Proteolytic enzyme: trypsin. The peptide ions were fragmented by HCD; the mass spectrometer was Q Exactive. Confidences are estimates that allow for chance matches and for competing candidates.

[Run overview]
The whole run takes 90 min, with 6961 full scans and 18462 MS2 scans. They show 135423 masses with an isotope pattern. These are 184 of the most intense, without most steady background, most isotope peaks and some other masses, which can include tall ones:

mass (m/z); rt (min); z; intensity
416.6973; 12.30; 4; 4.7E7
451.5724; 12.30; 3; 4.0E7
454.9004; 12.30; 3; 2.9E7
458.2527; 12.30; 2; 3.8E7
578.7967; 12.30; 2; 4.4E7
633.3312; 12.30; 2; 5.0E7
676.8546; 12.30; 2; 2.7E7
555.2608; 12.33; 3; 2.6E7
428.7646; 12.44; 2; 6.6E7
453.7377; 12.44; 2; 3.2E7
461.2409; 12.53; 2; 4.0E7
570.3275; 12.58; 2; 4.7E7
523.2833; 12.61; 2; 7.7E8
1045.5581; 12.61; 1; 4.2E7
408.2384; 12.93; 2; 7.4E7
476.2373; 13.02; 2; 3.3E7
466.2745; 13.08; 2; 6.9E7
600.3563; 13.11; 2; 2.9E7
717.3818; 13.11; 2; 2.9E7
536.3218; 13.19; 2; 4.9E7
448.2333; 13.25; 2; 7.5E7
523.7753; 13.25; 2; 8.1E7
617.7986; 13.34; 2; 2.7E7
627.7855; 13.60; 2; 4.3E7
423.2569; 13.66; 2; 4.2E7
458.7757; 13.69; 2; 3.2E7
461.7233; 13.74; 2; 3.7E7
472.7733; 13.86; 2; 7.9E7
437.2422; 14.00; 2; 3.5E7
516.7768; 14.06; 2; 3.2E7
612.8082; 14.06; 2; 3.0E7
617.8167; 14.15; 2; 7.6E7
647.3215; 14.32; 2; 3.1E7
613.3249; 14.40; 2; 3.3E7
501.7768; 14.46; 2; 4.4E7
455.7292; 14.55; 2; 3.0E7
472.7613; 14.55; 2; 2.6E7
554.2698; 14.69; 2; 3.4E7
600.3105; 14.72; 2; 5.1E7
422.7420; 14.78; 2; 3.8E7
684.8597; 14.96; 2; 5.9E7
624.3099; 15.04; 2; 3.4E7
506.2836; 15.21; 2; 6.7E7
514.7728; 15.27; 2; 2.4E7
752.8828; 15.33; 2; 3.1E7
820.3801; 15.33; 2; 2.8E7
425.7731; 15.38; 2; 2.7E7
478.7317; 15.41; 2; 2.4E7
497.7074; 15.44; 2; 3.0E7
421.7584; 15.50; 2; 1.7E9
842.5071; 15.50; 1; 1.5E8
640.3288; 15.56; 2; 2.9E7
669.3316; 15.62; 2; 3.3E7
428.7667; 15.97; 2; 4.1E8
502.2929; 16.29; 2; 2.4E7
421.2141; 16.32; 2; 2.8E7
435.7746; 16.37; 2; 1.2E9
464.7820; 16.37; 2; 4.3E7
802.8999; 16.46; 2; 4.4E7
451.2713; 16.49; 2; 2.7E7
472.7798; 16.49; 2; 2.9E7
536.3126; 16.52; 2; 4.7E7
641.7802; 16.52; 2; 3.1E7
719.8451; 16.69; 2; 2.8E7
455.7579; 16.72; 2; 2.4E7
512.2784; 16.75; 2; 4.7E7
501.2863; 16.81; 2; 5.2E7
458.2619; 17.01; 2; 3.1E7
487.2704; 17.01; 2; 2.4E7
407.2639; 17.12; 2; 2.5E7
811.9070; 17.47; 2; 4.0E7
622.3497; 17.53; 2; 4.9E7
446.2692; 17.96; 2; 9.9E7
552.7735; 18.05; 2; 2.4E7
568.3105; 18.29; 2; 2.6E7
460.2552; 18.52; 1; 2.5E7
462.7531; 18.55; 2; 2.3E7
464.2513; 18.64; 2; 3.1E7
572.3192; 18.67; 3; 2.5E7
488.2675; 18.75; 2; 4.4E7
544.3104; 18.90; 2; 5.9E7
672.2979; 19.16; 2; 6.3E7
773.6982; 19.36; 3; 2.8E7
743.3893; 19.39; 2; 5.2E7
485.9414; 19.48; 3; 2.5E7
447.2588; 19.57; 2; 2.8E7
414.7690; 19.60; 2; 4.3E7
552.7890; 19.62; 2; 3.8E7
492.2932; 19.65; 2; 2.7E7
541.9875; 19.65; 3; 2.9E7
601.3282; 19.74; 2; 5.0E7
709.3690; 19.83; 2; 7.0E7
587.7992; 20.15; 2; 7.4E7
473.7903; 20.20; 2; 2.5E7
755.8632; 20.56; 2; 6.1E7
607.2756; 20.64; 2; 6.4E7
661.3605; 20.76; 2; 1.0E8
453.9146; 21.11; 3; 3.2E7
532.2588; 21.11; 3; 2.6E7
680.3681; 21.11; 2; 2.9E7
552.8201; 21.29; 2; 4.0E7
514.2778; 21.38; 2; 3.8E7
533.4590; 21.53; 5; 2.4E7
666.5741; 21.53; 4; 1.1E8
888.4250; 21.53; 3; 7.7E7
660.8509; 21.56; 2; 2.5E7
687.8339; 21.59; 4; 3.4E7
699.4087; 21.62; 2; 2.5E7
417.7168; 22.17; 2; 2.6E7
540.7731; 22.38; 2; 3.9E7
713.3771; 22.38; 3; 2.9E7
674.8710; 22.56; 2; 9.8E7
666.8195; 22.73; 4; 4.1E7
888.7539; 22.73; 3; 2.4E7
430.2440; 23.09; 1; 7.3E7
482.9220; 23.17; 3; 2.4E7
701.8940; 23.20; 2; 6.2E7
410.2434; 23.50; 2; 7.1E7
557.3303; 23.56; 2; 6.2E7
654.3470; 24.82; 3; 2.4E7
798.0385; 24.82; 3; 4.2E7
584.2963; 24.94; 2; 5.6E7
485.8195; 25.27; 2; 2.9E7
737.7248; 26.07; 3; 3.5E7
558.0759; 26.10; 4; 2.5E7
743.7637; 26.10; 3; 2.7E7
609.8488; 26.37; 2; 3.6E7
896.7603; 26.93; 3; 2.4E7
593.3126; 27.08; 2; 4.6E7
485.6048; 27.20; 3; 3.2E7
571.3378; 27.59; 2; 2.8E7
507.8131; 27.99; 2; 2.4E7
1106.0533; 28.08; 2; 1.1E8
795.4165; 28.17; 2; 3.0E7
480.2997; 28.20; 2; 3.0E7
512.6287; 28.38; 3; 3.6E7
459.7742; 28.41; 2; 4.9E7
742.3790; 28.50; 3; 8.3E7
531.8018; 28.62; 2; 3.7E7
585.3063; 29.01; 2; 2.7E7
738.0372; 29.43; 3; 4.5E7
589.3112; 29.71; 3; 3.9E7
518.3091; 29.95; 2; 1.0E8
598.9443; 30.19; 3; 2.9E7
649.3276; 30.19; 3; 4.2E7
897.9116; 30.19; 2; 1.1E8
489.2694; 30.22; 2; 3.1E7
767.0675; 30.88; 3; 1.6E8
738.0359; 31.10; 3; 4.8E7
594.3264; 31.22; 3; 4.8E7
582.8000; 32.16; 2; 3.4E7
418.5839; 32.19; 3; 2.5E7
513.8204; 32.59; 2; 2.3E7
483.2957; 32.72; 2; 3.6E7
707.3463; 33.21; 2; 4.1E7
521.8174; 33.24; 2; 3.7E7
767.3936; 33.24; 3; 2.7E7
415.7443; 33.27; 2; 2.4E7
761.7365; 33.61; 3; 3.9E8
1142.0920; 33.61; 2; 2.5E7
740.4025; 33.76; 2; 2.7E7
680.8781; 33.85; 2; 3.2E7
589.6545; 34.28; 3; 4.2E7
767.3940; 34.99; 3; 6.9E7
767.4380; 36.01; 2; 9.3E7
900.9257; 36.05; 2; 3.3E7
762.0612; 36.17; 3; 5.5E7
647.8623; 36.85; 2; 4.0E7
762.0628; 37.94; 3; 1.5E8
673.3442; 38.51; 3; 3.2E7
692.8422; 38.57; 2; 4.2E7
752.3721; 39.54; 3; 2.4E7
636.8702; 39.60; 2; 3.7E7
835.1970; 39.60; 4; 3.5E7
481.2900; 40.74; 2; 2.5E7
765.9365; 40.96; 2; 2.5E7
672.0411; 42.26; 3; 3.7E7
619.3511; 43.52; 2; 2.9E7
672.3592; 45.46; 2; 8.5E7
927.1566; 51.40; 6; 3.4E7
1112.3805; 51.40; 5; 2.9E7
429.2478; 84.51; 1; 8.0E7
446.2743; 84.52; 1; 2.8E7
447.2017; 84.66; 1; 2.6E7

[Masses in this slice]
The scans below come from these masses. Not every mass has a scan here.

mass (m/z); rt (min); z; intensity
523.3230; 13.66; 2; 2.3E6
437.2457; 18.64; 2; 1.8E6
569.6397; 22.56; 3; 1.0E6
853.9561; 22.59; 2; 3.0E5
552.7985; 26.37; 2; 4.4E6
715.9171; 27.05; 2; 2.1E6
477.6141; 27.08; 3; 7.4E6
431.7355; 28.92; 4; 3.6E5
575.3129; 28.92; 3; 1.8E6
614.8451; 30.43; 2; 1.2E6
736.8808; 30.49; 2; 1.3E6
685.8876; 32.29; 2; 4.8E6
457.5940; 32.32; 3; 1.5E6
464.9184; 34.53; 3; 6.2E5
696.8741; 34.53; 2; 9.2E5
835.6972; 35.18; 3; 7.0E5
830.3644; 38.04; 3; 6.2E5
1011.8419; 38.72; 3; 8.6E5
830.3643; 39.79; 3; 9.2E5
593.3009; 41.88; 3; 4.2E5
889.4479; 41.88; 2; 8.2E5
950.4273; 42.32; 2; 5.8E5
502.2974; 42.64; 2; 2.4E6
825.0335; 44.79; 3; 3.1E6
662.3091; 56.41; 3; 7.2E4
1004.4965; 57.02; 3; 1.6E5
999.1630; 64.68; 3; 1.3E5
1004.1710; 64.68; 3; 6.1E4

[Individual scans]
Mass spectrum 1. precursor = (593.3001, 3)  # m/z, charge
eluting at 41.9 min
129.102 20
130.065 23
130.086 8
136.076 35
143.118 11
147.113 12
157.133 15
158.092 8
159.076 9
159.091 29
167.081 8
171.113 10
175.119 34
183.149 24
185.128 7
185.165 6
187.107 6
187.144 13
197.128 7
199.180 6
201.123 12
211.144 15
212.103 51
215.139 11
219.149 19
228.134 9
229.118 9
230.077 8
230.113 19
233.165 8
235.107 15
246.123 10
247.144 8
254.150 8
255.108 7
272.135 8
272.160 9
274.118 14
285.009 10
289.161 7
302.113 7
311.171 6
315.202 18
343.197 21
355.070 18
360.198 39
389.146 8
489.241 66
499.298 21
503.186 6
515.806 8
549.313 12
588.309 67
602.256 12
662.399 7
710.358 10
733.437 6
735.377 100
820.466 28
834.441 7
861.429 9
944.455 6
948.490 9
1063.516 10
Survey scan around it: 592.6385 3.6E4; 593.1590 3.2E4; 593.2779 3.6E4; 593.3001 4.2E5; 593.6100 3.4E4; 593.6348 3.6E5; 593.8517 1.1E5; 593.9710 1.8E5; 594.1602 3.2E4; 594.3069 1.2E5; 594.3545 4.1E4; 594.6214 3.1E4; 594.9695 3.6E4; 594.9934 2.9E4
Labelled peaks: internal-AI-CO (157.13), y1-NH3 (158.09), b2 (159.08), Imm-W (159.09), y1 (175.12), internal-AI (185.13), internal-VS (187.11), internal-VE-CO (201.12), b3-H2O (212.10), internal-VF-CO (219.15), internal-VE (229.12), internal-DN (230.08), b3 (230.11), internal-SW-CO (246.12), internal-VF (247.14), internal-SAI-H2O (254.15), y2-NH3 (272.14), internal-SAI (272.16), internal-SW (274.12), y2 (289.16), internal-WD (302.11), a4 (315.20), b4 (343.20), y3 (360.20), internal-SWD (389.15), y4 (489.24), internal-SWDN (503.19), y5 (588.31), y6 (735.38), y7 (834.44), b9 (944.46), y8 (948.49), y9 (1063.52)
Rank 1: ASAIVSWDNVFVEANR
Certainty: near certain

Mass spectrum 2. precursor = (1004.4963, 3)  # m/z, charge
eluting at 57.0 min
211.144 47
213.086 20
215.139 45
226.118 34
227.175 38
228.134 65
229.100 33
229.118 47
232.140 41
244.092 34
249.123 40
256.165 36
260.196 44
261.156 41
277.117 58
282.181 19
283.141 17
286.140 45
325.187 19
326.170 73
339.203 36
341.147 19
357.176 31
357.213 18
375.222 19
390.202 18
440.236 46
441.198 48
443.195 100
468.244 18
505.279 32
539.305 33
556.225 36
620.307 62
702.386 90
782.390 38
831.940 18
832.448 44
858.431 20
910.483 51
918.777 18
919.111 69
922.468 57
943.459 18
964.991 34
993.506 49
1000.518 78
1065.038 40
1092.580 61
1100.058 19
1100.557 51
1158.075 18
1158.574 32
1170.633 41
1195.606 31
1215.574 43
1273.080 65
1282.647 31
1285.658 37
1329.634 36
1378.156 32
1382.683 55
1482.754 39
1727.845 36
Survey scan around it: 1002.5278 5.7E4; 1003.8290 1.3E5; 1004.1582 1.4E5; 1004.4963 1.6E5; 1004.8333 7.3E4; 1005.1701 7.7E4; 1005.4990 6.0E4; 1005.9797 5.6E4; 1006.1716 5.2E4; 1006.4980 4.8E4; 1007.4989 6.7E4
Labelled peaks: internal-VAG (228.13), a2 (249.12), internal-GVV (256.17), y2 (260.20), b2 (277.12), internal-GVE (286.14), internal-IN(+0.98)P (326.17), internal-PIQ (339.20), internal-GVEA (357.18), y3-H2O (357.21), y3 (375.22), b3 (390.20), internal-PMVD (443.20), y6 (702.39), y8 (922.47), y9 (993.51), y10 (1092.58), b10 (1100.56)
Rank 1: EFIN(+0.98)PIQTGVEAAM(+15.99)QDGVVAGYPMVDIK as its M+2 isotope
Certainty: likely
Other candidates: EFINPIQ(+0.98)TGVEAAM(+15.99)QDGVVAGYPMVDIK as its M+2 isotope - long shot; EFINPIQTGVEAAM(+15.99)QDGVVAGYPMVDIK as its M+3 isotope - long shot

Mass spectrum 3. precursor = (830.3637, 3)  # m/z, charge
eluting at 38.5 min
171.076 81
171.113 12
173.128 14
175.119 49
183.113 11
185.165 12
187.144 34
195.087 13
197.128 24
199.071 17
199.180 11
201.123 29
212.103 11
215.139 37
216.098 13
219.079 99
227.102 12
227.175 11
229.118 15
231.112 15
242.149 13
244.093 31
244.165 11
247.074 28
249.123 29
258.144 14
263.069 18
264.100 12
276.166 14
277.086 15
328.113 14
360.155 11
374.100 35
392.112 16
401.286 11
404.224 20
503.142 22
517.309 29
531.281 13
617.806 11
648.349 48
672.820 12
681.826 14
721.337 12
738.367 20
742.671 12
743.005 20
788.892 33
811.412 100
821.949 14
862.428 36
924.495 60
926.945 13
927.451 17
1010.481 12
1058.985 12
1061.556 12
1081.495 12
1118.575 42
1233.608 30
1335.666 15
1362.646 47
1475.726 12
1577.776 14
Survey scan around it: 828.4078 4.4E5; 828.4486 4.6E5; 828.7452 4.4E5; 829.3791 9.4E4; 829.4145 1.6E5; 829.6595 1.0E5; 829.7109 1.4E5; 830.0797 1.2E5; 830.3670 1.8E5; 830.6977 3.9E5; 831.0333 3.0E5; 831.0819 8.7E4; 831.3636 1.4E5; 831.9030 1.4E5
Labelled peaks: y1 (175.12), internal-TI-CO (187.14), internal-GH (195.09), internal-TI-H2O (197.13), internal-TI (215.14), internal-QD-CO (216.10), a2 (219.08), internal-FT-H2O (231.11), internal-LQ (242.15), internal-QD (244.09), b2 (247.07), internal-FT (249.12), internal-DM(+15.99) (263.07), y2 (276.17), internal-M(+15.99)E (277.09), internal-DM(+15.99)E-H2O (374.10), internal-DM(+15.99)E (392.11), y3 (404.22), y4 (517.31), y8++ (531.28), y5 (648.35), y11-H2O++ (672.82), y11++ (681.83), y12++ (738.37), y13++ (788.89), y6 (811.41), y14++ (862.43), y7 (924.50), y15++ (926.95), y15++ isotope (927.45), y8 (1061.56), y9 (1118.58), y10 (1233.61), y11 (1362.65), y12 (1475.73)
Rank 1: DMQDM(+15.99)EFTIEDGHLYMLQTR
Certainty: toss-up
Other candidates: DM(+15.99)QDMEFTIEDGHLYMLQTR - toss-up

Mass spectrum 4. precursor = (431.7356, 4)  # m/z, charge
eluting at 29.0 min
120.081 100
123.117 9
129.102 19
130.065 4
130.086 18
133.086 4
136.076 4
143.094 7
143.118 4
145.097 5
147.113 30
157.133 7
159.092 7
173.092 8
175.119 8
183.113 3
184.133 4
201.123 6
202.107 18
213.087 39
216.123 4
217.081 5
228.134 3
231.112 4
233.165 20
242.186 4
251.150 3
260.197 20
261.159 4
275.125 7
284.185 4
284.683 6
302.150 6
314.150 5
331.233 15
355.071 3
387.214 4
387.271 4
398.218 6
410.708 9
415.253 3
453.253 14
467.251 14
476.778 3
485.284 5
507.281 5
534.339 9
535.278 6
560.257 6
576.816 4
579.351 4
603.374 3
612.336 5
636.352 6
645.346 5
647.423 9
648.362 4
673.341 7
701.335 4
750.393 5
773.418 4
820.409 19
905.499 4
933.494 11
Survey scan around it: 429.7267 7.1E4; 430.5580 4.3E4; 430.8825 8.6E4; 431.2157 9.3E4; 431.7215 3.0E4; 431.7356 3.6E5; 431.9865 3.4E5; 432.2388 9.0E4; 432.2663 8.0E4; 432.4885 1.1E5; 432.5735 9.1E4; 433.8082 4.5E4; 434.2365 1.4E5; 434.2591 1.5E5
Labelled peaks: Imm-F (120.08), y1-H2O (129.10), y1-NH3 (130.09), internal-TA-CO (145.10), y1 (147.11), internal-TA (173.09), internal-PD (213.09), a2 (233.17), y2-H2O (242.19), internal-IH (251.15), y2 (260.20), b2 (261.16), internal-HH (275.13), y3 (331.23), y7-H2O++ (387.21), b3 (398.22), b7++ (410.71), y4-NH3 (415.25), b8++ (467.25), a4 (507.28), b4 (535.28), y5 (579.35), b5 (648.36), y7-H2O (773.42), b7 (820.41), a8 (905.50), b8 (933.49)
Rank 1: FIHHIDGLPDFTALK
Certainty: near certain

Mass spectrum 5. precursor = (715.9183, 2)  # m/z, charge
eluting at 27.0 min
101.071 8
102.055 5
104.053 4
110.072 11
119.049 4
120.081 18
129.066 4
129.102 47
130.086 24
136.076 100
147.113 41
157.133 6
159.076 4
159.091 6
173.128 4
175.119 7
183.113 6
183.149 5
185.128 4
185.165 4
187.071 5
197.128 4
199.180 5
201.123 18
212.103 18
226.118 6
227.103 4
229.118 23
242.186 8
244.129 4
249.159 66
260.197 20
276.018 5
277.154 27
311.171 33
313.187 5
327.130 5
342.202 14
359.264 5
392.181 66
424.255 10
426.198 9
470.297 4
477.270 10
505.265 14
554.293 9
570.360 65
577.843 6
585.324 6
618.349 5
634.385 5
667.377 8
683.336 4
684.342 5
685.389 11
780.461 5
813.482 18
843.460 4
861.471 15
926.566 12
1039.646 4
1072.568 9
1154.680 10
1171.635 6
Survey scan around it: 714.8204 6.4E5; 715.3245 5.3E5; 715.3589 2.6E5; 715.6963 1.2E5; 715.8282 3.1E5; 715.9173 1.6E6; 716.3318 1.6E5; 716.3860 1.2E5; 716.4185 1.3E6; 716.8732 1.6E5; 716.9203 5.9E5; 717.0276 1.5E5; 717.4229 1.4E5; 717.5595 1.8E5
Labelled peaks: y1-H2O (129.10), y1-NH3 (130.09), Imm-Y (136.08), y1 (147.11), internal-LD-CO (201.12), internal-PN (212.10), internal-LD (229.12), y2-H2O (242.19), internal-KD (244.13), a2 (249.16), y2 (260.20), b2 (277.15), internal-PNV (311.17), internal-DPN (327.13), internal-LDL (342.20), y3 (359.26), b3 (392.18), internal-PNVI (424.26), internal-DPNV (426.20), internal-DLLK (470.30), a4 (477.27), b4 (505.27), y5 (570.36), y10++ (577.84), b5 (618.35), y11++ (634.39), y6-H2O (667.38), y6 (685.39), y7 (813.48), b7-H2O (843.46), b7 (861.47), y8 (926.57), y9 (1039.65), b9 (1072.57), y10 (1154.68), b10 (1171.64)
Rank 1: YLDLLKDPNVIK
Certainty: near certain

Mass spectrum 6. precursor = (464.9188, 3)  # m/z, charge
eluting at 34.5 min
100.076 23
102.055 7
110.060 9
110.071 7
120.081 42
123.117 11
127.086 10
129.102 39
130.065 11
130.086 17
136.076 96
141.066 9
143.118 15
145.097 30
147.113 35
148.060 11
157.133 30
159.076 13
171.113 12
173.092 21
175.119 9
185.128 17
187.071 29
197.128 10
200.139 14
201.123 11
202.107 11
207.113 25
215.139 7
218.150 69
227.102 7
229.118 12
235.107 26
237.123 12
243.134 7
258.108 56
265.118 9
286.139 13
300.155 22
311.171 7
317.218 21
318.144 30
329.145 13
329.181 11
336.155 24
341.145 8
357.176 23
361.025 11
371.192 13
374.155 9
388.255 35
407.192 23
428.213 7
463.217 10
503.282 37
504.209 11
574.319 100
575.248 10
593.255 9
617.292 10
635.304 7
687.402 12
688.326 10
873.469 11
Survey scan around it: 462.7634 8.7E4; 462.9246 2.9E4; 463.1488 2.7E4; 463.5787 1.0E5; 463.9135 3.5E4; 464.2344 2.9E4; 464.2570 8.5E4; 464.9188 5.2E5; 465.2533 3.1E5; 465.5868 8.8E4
Labelled peaks: y1-H2O (129.10), y1-NH3 (130.09), Imm-Y (136.08), internal-AV-CO (143.12), a2 (145.10), y1 (147.11), internal-AI-CO (157.13), internal-DA-CO (159.08), internal-AV (171.11), b2 (173.09), internal-AI (185.13), internal-DA (187.07), y2-H2O (200.14), y2-NH3 (201.12), internal-YA-CO (207.11), y2 (218.15), internal-ID (229.12), internal-YA (235.11), internal-TY-CO (237.12), internal-ADA (258.11), internal-TY (265.12), internal-DAV (286.14), internal-AID (300.16), y3 (317.22), b3-H2O (318.14), b3 (336.16), internal-ADAV (357.18), internal-AIDA (371.19), y4 (388.26), b4 (407.19), internal-YAID (463.22), y5 (503.28), y6 (574.32), b6-H2O (617.29), b6 (635.30), y7 (687.40), b7-H2O (688.33), y9 (873.47)
Rank 1: ATYAIDAIADAVAK
Certainty: near certain

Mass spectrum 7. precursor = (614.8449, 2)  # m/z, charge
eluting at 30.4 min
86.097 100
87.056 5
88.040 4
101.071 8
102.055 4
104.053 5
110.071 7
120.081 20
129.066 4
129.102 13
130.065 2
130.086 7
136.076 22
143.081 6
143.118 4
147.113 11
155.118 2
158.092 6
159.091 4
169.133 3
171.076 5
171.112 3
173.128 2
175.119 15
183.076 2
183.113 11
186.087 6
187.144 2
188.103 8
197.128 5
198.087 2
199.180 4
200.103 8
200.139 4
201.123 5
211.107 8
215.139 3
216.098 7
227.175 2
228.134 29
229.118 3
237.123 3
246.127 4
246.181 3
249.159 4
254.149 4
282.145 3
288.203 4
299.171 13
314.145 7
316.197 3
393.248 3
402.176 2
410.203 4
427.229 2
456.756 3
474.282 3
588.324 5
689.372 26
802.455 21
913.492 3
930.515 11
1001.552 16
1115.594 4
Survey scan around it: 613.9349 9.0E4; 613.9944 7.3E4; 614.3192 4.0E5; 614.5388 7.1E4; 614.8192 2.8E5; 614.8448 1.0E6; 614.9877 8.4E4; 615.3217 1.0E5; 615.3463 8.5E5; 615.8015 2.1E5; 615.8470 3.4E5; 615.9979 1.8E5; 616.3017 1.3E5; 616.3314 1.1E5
Labelled peaks: Imm-L/I (86.10), Imm-N (87.06), Imm-Q (101.07), y1-NH3 (158.09), Imm-W (159.09), y1 (175.12), internal-NA (186.09), internal-IT-CO (187.14), internal-TN-CO (188.10), internal-IT-H2O (197.13), internal-TN-H2O (198.09), internal-AQ (200.10), a2 (200.14), b2-NH3 (211.11), internal-IT (215.14), internal-TN (216.10), b2 (228.13), b3-NH3 (282.15), y2 (288.20), b3 (299.17), internal-NAQ (314.15), internal-TNW (402.18), b4-NH3 (410.20), b4 (427.23), y7-H2O++ (456.76), y3 (474.28), y4 (588.32), y5 (689.37), y6 (802.46), y7-NH3 (913.49), y7 (930.52), y8 (1001.55), y9 (1115.59)
Rank 1: INAQITNWLR
Certainty: near certain

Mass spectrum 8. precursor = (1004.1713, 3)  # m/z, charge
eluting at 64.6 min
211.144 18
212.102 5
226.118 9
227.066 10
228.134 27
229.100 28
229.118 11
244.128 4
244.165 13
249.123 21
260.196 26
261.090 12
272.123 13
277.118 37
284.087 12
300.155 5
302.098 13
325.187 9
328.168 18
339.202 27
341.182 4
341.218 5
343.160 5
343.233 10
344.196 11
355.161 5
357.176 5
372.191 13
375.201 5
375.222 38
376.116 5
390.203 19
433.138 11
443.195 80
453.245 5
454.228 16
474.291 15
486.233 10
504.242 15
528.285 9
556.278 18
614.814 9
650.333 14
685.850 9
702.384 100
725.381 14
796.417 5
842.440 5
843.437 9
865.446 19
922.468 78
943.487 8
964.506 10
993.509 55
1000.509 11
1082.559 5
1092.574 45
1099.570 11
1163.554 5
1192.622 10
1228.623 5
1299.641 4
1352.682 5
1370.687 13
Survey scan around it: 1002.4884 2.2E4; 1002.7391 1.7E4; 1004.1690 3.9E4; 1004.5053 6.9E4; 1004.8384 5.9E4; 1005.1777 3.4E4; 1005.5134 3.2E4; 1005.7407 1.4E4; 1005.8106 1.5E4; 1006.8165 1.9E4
Labelled peaks: internal-PI (211.14), internal-NP (212.10), internal-IN (228.13), internal-PM (229.10), internal-VE (229.12), a2 (249.12), y2 (260.20), internal-EAA (272.12), b2 (277.12), internal-VEA (300.16), internal-INP (325.19), internal-PMV (328.17), internal-PIQ (339.20), internal-GVEA (357.18), b3-H2O (372.19), internal-FIN (375.20), y3 (375.22), b3 (390.20), internal-PMVD (443.20), internal-NPIQ (453.25), y4 (474.29), b4-H2O (486.23), b4 (504.24), internal-PMVDI (556.28), y6 (702.38), b7 (842.44), b7 isotope (843.44), y7 (865.45), y8 (922.47), b8 (943.49), y9 (993.51), b9 (1000.51), b10-NH3 (1082.56), y10 (1092.57), b10 (1099.57), b11 (1228.62), b13-H2O (1352.68), b13 (1370.69)
Rank 1: EFINPIQTGVEAAM(+15.99)QDGVVAGYPMVDIK as its M+2 isotope
Certainty: near certain

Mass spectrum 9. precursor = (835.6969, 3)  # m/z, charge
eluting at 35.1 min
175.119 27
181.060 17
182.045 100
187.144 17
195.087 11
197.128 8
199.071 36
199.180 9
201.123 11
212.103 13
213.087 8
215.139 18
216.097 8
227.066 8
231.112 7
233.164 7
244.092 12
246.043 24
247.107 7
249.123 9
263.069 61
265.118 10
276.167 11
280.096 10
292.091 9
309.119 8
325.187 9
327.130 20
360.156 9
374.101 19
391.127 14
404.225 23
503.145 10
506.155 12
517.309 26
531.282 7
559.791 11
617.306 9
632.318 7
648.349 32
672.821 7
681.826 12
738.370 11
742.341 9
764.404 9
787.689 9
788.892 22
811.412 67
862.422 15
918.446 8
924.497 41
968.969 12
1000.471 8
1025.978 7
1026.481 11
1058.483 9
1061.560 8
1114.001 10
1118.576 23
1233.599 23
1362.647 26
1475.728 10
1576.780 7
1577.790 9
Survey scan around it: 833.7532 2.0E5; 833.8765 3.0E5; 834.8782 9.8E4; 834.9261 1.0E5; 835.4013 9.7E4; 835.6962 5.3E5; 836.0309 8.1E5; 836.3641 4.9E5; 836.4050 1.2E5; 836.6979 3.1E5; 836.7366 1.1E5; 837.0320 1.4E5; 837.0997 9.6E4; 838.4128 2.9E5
Labelled peaks: y1 (175.12), internal-TI-CO (187.14), internal-GH (195.09), internal-TI-H2O (197.13), b2-CH4SO (199.07), internal-TI (215.14), internal-QD-CO (216.10), internal-FT-H2O (231.11), internal-QD (244.09), internal-FT (249.12), b2 (263.07), y2 (276.17), b3-CH4SO (327.13), b3-NH3 (374.10), b3 (391.13), y3 (404.23), b4 (506.16), y4 (517.31), y8++ (531.28), y9++ (559.79), y10++ (617.31), y5 (648.35), y11-H2O++ (672.82), y11++ (681.83), y12++ (738.37), y13++ (788.89), y6 (811.41), y14++ (862.42), y7 (924.50), y16++ (1000.47), y8 (1061.56), y9 (1118.58), y10 (1233.60), y11 (1362.65), y12 (1475.73), y13 (1576.78), y13 isotope (1577.79)
Rank 1: DM(+15.99)QDM(+15.99)EFTIEDGHLYMLQTR
Certainty: near certain

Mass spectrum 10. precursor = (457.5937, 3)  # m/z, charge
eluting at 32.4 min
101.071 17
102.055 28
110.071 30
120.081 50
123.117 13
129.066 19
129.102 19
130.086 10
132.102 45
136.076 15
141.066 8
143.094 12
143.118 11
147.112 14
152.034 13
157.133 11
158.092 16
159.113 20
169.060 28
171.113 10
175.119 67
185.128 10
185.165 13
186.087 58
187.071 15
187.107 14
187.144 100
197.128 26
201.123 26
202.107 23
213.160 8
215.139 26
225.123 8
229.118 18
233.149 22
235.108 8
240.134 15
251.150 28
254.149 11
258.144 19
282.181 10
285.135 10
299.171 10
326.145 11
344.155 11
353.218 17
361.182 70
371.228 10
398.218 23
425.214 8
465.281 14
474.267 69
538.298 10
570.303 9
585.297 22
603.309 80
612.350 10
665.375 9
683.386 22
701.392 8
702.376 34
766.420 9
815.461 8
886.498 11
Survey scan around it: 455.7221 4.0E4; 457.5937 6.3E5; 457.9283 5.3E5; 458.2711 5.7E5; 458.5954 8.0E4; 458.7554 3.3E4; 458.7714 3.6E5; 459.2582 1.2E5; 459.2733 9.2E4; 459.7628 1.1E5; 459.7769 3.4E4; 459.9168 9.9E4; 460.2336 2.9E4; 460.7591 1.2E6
Labelled peaks: Imm-Q (101.07), Imm-E (102.06), a2 (158.09), b2-NH3 (169.06), y1 (175.12), b2 (186.09), internal-SVA-H2O (240.13), internal-SVA (258.14), b3 (299.17), y3-NH3 (344.16), y3 (361.18), internal-ISVA (371.23), y4 (474.27), b6-H2O (538.30), y5-H2O (585.30), y5 (603.31), y6 (702.38), y7 (815.46), y8 (886.50)
Rank 1: GQISVALVELGER
Certainty: near certain

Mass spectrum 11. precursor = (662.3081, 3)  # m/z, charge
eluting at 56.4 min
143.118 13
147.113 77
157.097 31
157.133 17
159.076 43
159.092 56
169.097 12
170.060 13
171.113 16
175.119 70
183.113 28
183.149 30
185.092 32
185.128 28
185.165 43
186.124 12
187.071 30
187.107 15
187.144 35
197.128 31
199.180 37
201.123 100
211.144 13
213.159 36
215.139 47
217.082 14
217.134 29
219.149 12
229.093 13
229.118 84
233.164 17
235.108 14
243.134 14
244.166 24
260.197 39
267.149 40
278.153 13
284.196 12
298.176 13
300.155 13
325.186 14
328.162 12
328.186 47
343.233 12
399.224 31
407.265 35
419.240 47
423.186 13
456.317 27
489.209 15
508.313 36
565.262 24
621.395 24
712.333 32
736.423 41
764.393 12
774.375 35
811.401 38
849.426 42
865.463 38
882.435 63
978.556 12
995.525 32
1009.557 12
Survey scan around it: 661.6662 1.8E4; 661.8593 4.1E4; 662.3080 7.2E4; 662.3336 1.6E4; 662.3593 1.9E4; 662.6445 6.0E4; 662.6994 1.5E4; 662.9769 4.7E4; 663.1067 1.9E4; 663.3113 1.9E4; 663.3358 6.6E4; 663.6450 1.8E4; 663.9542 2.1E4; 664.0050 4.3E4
Labelled peaks: none made
Rank 1: unknown

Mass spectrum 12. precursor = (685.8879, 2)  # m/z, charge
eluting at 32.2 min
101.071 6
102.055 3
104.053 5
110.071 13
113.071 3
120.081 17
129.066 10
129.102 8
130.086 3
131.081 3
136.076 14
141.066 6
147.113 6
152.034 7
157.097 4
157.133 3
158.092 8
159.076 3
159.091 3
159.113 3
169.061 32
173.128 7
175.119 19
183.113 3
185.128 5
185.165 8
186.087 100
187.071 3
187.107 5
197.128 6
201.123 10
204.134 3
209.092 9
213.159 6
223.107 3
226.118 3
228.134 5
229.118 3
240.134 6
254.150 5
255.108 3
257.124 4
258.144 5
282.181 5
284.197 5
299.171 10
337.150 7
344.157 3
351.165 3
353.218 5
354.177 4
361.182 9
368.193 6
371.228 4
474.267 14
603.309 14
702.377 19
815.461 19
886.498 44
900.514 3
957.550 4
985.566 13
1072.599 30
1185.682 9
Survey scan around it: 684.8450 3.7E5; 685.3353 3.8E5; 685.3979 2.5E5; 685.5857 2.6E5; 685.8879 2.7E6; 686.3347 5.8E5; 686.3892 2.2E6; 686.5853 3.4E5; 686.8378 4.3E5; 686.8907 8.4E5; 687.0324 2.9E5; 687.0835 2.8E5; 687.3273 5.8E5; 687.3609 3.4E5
Same neutral mass as scan 10, in a different charge state and at about the same time. The peaks in common include that scan's b3, y1, y3, y4, y5, y6, y7 and y8.
Labelled peaks: Imm-Q (101.07), Imm-E (102.06), internal-AL-CO (157.13), a2 (158.09), internal-GE-CO (159.08), internal-SV-CO (159.11), b2-NH3 (169.06), internal-IS-CO (173.13), y1 (175.12), internal-IS-H2O (183.11), internal-AL (185.13), internal-LV-CO (185.17), b2 (186.09), internal-GE (187.07), internal-SV (187.11), internal-IS (201.12), internal-LV (213.16), internal-VE (229.12), internal-SVA-H2O (240.13), internal-SVA (258.14), internal-VAL (284.20), b3 (299.17), y3-NH3 (344.16), y3 (361.18), b4-H2O (368.19), internal-ISVA (371.23), y4 (474.27), y5 (603.31), y6 (702.38), y7 (815.46), y8 (886.50), y9 (985.57), y10 (1072.60), y11 (1185.68)
Rank 1: GQISVALVELGER
Certainty: near certain

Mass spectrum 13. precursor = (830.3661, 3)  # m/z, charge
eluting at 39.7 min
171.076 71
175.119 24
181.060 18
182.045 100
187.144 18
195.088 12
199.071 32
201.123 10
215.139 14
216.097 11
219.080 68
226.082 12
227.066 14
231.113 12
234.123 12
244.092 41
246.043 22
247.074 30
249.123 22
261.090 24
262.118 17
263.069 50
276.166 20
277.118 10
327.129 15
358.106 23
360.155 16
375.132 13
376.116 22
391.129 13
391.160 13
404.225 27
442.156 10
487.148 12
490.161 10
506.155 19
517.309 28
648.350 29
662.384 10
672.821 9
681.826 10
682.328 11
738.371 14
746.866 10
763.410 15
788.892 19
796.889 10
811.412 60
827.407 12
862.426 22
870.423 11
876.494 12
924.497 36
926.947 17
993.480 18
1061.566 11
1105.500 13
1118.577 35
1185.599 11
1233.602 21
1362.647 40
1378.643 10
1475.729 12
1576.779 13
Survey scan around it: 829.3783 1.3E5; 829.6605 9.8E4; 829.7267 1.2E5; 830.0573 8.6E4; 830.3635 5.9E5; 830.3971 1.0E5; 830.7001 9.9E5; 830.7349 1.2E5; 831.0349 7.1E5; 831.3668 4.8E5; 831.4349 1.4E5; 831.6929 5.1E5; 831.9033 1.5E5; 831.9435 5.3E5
Against scan 9, this peptide measures about 15.99 Da lighter. Shared peaks include that scan's y10, y11, y11++, y12, y12++, y13, y13++ and y14++.
Labelled peaks: y1 (175.12), b2-CH4SO (199.07), b2 (263.07), y2 (276.17), b3-CH4SO (327.13), internal-DME-H2O (358.11), internal-QDM (375.13), internal-DME (376.12), b3 (391.13), y3 (404.23), b4-CH4SO (442.16), b4 (506.16), y4 (517.31), y5 (648.35), y11-H2O++ (672.82), y11++ (681.83), y11++ isotope (682.33), y12++ (738.37), y13++ (788.89), y6 (811.41), y14++ (862.43), y7 (924.50), y15++ (926.95), y18-NH3++ (1105.50), y9 (1118.58), y10 (1233.60), y11 (1362.65), y12 (1475.73), y13 (1576.78)
Rank 1: DM(+15.99)QDMEFTIEDGHLYMLQTR
Certainty: very likely
Other candidates: DMQDM(+15.99)EFTIEDGHLYMLQTR - long shot

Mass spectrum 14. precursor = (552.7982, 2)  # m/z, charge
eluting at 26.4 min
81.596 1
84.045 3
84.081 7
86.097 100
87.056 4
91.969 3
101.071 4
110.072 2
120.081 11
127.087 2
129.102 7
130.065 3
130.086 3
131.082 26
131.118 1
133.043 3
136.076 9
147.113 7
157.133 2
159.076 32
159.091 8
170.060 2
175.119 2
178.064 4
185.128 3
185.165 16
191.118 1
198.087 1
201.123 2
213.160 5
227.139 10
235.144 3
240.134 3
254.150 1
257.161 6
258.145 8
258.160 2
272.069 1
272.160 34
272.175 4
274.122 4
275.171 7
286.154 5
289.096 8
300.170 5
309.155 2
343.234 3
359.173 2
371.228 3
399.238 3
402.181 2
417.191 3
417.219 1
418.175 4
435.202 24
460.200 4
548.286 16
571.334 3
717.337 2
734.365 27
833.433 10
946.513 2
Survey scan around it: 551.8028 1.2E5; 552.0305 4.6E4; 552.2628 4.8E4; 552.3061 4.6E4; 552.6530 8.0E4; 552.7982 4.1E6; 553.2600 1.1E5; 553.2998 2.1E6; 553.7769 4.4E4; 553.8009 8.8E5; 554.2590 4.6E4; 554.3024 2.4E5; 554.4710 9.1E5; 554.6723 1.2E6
Labelled peaks: Imm-Q-NH3 (84.05), Imm-K-NH3 (84.08), Imm-L/I (86.10), Imm-Q (101.07), y1-H2O (129.10), y1-NH3 (130.09), a2 (131.08), Imm-C(cam) (133.04), y1 (147.11), internal-AL-CO (157.13), b2 (159.08), Imm-W (159.09), internal-AL (185.13), internal-LV-CO (185.17), internal-LV (213.16), b3-H2O (254.15), y2-H2O (257.16), y2-NH3 (258.15), internal-VW-CO (258.16), b3 (272.16), internal-WL-CO (272.18), internal-LC(+57.02) (274.12), y2 (275.17), internal-VW (286.15), internal-C(+57.02)Q (289.10), internal-WL (300.17), a4 (343.23), y5-NH3++ (359.17), b4 (371.23), internal-LVW (399.24), internal-LC(+57.02)Q (402.18), y3-H2O (417.19), y6++ (417.22), y3-NH3 (418.18), y3 (435.20), internal-WLC(+57.02) (460.20), y4 (548.29), y5-NH3 (717.34), y5 (734.37), y6 (833.43), y7 (946.51)
Rank 1: SALVWLC(+57.02)QK
Certainty: near certain

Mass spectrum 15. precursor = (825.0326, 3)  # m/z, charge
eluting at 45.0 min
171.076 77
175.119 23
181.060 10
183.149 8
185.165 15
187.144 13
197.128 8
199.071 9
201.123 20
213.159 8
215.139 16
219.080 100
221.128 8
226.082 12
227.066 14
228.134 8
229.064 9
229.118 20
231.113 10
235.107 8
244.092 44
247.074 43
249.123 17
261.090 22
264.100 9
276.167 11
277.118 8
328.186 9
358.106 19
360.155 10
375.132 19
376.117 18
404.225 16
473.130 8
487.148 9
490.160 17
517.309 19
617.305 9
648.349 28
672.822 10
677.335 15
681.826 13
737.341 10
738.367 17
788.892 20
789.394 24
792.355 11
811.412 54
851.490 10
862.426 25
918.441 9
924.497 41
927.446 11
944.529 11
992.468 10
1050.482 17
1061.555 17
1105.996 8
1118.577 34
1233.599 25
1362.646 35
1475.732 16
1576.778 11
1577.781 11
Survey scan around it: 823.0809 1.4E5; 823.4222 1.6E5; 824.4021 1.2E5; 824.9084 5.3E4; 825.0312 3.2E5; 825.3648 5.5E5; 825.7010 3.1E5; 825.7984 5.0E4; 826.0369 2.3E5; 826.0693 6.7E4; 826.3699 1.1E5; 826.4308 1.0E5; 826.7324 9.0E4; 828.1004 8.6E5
Against scan 13, this peptide measures about 16.00 Da lighter. The peaks in common include scan 13's y10, y11, y11++, y12, y12++, y13, y13++ and y14++. Shifted by that mass: that scan's b2 to 247.07, b3 to 375.13, b4 to 490.16.
Labelled peaks: y1 (175.12), internal-TI-CO (187.14), internal-TI-H2O (197.13), internal-TI (215.14), a2 (219.08), internal-FT-CO (221.13), b2-H2O (229.06), internal-FT-H2O (231.11), internal-QD (244.09), b2 (247.07), internal-FT (249.12), internal-ME (261.09), y2 (276.17), internal-EF (277.12), b3-NH3 (358.11), b3 (375.13), internal-DME (376.12), y3 (404.23), b4-NH3 (473.13), b4 (490.16), y4 (517.31), y10++ (617.31), y5 (648.35), y11-H2O++ (672.82), y11++ (681.83), y12++ (738.37), y13++ (788.89), y13++ isotope (789.39), y6 (811.41), y14++ (862.43), y15-NH3++ (918.44), y7 (924.50), y16++ (992.47), y8 (1061.56), y9 (1118.58), y10 (1233.60), y11 (1362.65), y12 (1475.73), y13 (1576.78), y13 isotope (1577.78)
Rank 1: DMQDMEFTIEDGHLYMLQTR
Certainty: near certain

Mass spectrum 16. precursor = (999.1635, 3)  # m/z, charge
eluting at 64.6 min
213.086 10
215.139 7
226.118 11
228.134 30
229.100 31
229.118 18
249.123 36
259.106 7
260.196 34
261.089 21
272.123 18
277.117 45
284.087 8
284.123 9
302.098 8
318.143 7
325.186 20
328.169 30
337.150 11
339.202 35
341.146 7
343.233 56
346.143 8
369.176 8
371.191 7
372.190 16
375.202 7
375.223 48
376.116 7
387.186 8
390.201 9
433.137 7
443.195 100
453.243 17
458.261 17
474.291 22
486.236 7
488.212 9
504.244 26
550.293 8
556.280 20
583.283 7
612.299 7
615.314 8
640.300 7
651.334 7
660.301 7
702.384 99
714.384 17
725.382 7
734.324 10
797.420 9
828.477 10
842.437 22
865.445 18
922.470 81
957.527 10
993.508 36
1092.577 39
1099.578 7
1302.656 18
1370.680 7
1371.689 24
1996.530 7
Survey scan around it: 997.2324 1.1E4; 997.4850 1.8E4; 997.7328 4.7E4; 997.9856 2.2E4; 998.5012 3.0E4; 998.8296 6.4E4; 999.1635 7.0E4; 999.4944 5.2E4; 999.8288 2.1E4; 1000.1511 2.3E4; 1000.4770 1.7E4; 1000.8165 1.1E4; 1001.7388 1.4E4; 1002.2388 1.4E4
Labelled peaks: internal-IN (228.13), internal-PM (229.10), internal-VE (229.12), a2 (249.12), b2-H2O (259.11), y2 (260.20), internal-MQ(+0.98) (261.09), internal-EAA (272.12), b2 (277.12), internal-Q(+0.98)DG (302.10), internal-GYP (318.14), internal-INP (325.19), internal-PMV (328.17), internal-PIQ (339.20), internal-MVD (346.14), internal-VEAA (371.19), b3-H2O (372.19), internal-FIN (375.20), y3 (375.22), internal-MQ(+0.98)D (376.12), internal-TGVE (387.19), b3 (390.20), internal-MQ(+0.98)DG (433.14), internal-PMVD (443.20), internal-NPIQ (453.24), y4 (474.29), b4-H2O (486.24), b4 (504.24), internal-PMVDI (556.28), b5-H2O (583.28), y6 (702.38), b6 (714.38), b7 (842.44), y7 (865.45), y8 (922.47), y9 (993.51), y10 (1092.58), b10 (1099.58), b13 (1370.68), b13 isotope (1371.69)
Rank 1: EFINPIQTGVEAAMQ(+0.98)DGVVAGYPMVDIK as its M+2 isotope
Certainty: toss-up
Other candidates: EFINPIQTGVEAAMQDGVVAGYPMVDIK as its M+3 isotope - toss-up

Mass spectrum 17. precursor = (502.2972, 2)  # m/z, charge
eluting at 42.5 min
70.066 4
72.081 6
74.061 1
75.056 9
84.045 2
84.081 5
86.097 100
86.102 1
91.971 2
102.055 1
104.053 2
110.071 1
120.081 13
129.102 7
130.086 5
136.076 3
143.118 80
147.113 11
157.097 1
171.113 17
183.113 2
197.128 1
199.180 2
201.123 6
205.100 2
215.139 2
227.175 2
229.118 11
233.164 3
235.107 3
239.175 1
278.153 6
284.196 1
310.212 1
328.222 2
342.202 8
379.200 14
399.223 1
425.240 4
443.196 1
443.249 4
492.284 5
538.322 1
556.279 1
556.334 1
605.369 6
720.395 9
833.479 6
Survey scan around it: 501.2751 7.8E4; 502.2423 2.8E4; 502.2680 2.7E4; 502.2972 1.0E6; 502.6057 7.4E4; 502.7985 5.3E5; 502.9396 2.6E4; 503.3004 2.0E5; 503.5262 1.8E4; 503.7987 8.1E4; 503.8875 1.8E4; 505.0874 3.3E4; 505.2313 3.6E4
Labelled peaks: Imm-T (74.06), Imm-K-NH3 (84.08), Imm-L/I (86.10), Imm-M (104.05), y1-H2O (129.10), y1-NH3 (130.09), a2 (143.12), y1 (147.11), b2 (171.11), internal-LT-H2O (197.13), internal-II-CO (199.18), internal-ID-CO (201.12), internal-LT (215.14), internal-II (227.18), internal-ID (229.12), y2 (278.15), b3 (284.20), internal-LLT-H2O (310.21), internal-LLT (328.22), internal-IID (342.20), y3 (379.20), b4 (399.22), internal-DLLT (443.25), y4 (492.28), y5 (605.37), y6 (720.40), y7 (833.48)
Rank 1: GIIDLLTMK
Certainty: near certain

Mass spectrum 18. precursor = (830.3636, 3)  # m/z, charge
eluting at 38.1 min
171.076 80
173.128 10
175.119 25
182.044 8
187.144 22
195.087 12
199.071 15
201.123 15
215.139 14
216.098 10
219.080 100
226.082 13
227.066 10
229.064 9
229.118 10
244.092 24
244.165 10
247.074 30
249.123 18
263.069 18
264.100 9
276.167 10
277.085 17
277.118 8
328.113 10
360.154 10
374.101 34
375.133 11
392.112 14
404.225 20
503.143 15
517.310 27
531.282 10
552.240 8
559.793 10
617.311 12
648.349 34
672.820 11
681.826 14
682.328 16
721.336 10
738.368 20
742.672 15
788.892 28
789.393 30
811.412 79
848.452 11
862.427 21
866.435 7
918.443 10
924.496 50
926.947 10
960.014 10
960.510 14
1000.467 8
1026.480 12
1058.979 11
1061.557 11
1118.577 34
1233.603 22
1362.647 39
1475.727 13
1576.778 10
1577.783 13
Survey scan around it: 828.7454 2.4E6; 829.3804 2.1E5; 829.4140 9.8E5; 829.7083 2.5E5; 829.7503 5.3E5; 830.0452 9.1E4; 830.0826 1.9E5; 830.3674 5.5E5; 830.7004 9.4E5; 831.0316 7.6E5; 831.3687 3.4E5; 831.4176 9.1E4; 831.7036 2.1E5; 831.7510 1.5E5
The same precursor as scan 13, but 2 min earlier. A modification may sit on another residue here, which would move the fragments between the two sites. The peaks in common include scan 13's y11, y11++, y12, y12++, y13, y13++, y14++ and y15++.
Labelled peaks: y1 (175.12), internal-TI-CO (187.14), internal-GH (195.09), internal-TI (215.14), internal-QD-CO (216.10), a2 (219.08), b2-H2O (229.06), internal-QD (244.09), b2 (247.07), internal-FT (249.12), internal-DM(+15.99) (263.07), y2 (276.17), internal-M(+15.99)E (277.09), internal-EF (277.12), internal-DM(+15.99)E-H2O (374.10), b3 (375.13), internal-DM(+15.99)E (392.11), y3 (404.23), y4 (517.31), y8++ (531.28), y9++ (559.79), y10++ (617.31), y5 (648.35), y11-H2O++ (672.82), y11++ (681.83), y11++ isotope (682.33), y12++ (738.37), y13++ (788.89), y13++ isotope (789.39), y6 (811.41), y14++ (862.43), y15-NH3++ (918.44), y7 (924.50), y15++ (926.95), y16++ (1000.47), y8 (1061.56), y9 (1118.58), y10 (1233.60), y11 (1362.65), y12 (1475.73), y13 (1576.78), y13 isotope (1577.78)
Rank 1: DMQDM(+15.99)EFTIEDGHLYMLQTR
Certainty: near certain

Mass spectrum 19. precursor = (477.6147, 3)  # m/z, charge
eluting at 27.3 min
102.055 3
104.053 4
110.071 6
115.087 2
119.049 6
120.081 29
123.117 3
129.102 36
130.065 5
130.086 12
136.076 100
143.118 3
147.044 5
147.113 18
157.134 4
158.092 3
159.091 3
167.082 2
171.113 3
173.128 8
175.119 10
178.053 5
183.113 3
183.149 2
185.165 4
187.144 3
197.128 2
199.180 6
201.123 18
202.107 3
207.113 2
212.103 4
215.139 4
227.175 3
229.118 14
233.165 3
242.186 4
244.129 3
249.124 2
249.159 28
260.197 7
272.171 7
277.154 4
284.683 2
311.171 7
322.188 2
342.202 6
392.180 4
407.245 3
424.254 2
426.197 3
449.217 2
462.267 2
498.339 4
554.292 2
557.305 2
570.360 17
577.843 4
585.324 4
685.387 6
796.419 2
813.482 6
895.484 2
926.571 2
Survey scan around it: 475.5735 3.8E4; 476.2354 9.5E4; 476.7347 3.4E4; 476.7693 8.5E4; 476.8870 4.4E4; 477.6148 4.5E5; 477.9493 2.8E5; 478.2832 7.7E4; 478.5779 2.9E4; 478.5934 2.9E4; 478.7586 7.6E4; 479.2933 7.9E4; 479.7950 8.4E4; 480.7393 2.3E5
The same neutral mass as scan 5, at another charge and at about the same time. The peaks in common include scan 5's b3, y1, y2, y5, y6, y7, y8 and y10++.
Labelled peaks: y1-H2O (129.10), y1-NH3 (130.09), Imm-Y (136.08), y1 (147.11), internal-LL-CO (199.18), internal-LD-CO (201.12), internal-PN (212.10), internal-LL (227.18), internal-LD (229.12), y2-H2O (242.19), internal-KD (244.13), a2 (249.16), y2 (260.20), b2 (277.15), internal-PNV (311.17), internal-LDL (342.20), b3 (392.18), y7++ (407.25), internal-PNVI (424.25), internal-DPNV (426.20), y5 (570.36), y10++ (577.84), y6 (685.39), y7 (813.48), y8 (926.57)
Rank 1: YLDLLKDPNVIK
Certainty: near certain

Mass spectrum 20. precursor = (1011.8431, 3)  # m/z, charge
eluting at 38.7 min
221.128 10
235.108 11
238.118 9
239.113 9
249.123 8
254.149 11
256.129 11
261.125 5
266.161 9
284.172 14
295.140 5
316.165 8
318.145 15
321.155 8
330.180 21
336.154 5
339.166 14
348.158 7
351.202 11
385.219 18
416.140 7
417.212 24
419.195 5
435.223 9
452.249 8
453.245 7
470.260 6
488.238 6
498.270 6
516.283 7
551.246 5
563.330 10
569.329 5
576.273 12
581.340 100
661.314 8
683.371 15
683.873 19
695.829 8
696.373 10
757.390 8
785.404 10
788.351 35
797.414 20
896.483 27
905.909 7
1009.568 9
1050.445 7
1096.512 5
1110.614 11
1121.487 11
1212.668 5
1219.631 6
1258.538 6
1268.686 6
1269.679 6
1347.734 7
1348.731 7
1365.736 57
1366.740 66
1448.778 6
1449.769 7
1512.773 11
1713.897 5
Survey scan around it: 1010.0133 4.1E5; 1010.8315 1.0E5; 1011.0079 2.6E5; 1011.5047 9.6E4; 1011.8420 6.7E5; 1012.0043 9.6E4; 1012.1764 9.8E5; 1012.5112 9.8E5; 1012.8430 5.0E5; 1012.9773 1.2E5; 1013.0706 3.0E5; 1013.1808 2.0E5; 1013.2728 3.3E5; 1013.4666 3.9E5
Labelled peaks: b3-H2O (295.14), y8++ (498.27), y11 (1347.73), y11 isotope (1348.73), y12 (1448.78), y12 isotope (1449.77)
Rank 1: TNPGGQDAVGAAVSM(+15.99)DPTRPVKSNDEKFK as its M+1 isotope
Certainty: toss-up
Other candidates: TN(+0.98)PGGQDAVGAAVSM(+15.99)DPTRPVKSNDEKFK - long shot

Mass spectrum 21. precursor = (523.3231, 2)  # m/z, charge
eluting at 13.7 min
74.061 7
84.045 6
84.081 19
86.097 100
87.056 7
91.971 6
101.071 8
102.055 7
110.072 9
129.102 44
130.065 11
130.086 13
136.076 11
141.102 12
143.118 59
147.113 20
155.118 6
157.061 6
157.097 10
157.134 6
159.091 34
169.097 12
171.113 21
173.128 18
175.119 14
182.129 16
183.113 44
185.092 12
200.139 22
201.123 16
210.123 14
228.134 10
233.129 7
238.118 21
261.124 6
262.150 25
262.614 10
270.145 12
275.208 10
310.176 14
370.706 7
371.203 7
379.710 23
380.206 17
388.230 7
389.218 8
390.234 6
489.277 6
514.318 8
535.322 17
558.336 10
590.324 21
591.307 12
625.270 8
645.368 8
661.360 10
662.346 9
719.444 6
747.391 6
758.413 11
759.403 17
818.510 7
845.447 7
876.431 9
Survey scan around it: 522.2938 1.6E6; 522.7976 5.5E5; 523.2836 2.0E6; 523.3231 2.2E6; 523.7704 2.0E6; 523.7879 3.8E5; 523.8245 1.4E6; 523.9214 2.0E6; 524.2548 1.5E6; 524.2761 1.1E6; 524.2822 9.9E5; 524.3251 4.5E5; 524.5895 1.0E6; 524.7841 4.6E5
Labelled peaks: Imm-Q-NH3 (84.05), Imm-K-NH3 (84.08), Imm-L/I (86.10), a1 (101.07), y1-H2O (129.10), y1-NH3 (130.09), Imm-Y (136.08), y1 (147.11), a2 (200.14), b2-H2O (210.12), b2 (228.13), y2 (275.21), b3-NH3 (310.18), internal-PYK (389.22), parent-H2O++ (514.32), y4 (535.32), y6 (719.44), y7 (818.51)
Rank 1: QVVALPYKK
Certainty: near certain

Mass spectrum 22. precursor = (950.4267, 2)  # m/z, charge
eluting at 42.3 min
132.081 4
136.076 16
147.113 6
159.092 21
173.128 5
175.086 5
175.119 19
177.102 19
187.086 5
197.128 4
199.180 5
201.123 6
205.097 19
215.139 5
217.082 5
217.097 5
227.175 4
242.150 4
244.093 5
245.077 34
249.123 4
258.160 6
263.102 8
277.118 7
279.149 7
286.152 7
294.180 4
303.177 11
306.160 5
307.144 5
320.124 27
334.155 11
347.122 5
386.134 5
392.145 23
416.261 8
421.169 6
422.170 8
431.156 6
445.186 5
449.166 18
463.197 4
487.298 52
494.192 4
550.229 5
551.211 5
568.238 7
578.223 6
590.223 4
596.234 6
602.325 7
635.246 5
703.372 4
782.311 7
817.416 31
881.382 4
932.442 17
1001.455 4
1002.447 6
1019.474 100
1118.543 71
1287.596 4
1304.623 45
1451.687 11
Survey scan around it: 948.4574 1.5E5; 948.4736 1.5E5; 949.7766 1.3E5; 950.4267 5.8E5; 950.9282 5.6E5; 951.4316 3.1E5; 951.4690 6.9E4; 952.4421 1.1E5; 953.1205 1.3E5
Labelled peaks: Imm-W (159.09), y1 (175.12), a2 (177.10), b2-H2O (187.09), b2 (205.10), internal-TD (217.08), internal-LQ (242.15), internal-DE (245.08), internal-EF-CO (249.12), internal-FD (263.10), internal-EF (277.12), y2-NH3 (286.15), y2 (303.18), internal-FW-CO (306.16), b3 (320.12), internal-FW (334.16), internal-FDE (392.15), y3 (416.26), a4 (421.17), b4-H2O (431.16), internal-EFW-H2O (445.19), b4 (449.17), internal-EFW (463.20), y4 (487.30), a5 (568.24), b5-H2O (578.22), b5 (596.23), y5 (602.33), y6 (703.37), b6 (782.31), y7 (817.42), b7 (881.38), y8 (932.44), y9-H2O (1001.46), y9-NH3 (1002.45), y9 (1019.47), y10 (1118.54), y11-NH3 (1287.60), y11 (1304.62), y12 (1451.69)
Rank 1: GFDEFWVSDNTDALQR
Certainty: near certain

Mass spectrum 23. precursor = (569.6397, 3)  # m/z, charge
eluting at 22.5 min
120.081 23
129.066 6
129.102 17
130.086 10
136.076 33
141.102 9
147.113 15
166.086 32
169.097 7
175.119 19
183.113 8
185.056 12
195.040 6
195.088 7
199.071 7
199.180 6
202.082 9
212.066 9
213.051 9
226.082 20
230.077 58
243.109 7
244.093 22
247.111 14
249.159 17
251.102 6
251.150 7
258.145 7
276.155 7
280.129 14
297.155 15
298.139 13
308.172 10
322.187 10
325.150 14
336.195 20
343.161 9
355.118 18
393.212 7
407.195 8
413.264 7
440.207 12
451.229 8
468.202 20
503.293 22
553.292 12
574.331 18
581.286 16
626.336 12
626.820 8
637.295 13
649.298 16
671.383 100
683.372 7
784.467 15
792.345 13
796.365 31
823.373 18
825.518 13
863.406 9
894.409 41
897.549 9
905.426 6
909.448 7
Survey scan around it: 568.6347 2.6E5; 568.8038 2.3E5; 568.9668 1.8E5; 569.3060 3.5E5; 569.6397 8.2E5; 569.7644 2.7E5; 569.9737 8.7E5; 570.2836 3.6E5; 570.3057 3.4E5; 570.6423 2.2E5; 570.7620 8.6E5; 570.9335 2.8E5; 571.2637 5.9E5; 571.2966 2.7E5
Labelled peaks: y1 (175.12), b2-H2O (226.08), b2 (244.09), internal-GHL (308.17), b3-H2O (325.15), y7++ (336.20), b3 (343.16), internal-C(+57.02)GH (355.12), internal-IC(+57.02)GH (468.20), y5 (503.29), y6 (574.33), y12++ (626.34), y7 (671.38), y8 (784.47), b7-H2O (792.35), y9 (897.55), b8-H2O (905.43)
Rank 1: ENVIC(+57.02)GHLIPAGTGLR
Certainty: near certain

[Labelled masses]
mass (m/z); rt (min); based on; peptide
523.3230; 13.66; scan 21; QVVALPYKK
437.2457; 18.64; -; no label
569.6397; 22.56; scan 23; ENVIC(+57.02)GHLIPAGTGLR
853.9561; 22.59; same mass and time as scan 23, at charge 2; ENVIC(+57.02)GHLIPAGTGLR
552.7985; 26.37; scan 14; SALVWLC(+57.02)QK
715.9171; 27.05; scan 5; YLDLLKDPNVIK
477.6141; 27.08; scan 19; YLDLLKDPNVIK
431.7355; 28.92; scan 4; FIHHIDGLPDFTALK
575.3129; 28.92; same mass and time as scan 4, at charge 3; FIHHIDGLPDFTALK
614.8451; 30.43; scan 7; INAQITNWLR
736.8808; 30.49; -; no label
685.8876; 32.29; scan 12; GQISVALVELGER
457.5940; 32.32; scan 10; GQISVALVELGER
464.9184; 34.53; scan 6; ATYAIDAIADAVAK
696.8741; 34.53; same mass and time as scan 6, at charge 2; ATYAIDAIADAVAK
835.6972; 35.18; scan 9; DM(+15.99)QDM(+15.99)EFTIEDGHLYMLQTR
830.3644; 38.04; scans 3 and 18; DMQDM(+15.99)EFTIEDGHLYMLQTR
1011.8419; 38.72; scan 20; TNPGGQDAVGAAVSM(+15.99)DPTRPVKSNDEKFK as its M+1 isotope (only a guess)
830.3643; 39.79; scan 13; DM(+15.99)QDMEFTIEDGHLYMLQTR (site uncertain)
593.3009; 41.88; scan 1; ASAIVSWDNVFVEANR
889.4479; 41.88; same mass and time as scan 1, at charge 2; ASAIVSWDNVFVEANR
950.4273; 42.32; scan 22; GFDEFWVSDNTDALQR
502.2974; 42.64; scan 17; GIIDLLTMK
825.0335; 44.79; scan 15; DMQDMEFTIEDGHLYMLQTR
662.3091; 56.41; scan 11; no label
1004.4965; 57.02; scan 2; EFIN(+0.98)PIQTGVEAAM(+15.99)QDGVVAGYPMVDIK as its M+2 isotope (uncertain)
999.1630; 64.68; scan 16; EFINPIQTGVEAAMQ(+0.98)DGVVAGYPMVDIK as its M+2 isotope (uncertain)
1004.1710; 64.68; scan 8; EFINPIQTGVEAAM(+15.99)QDGVVAGYPMVDIK as its M+2 isotope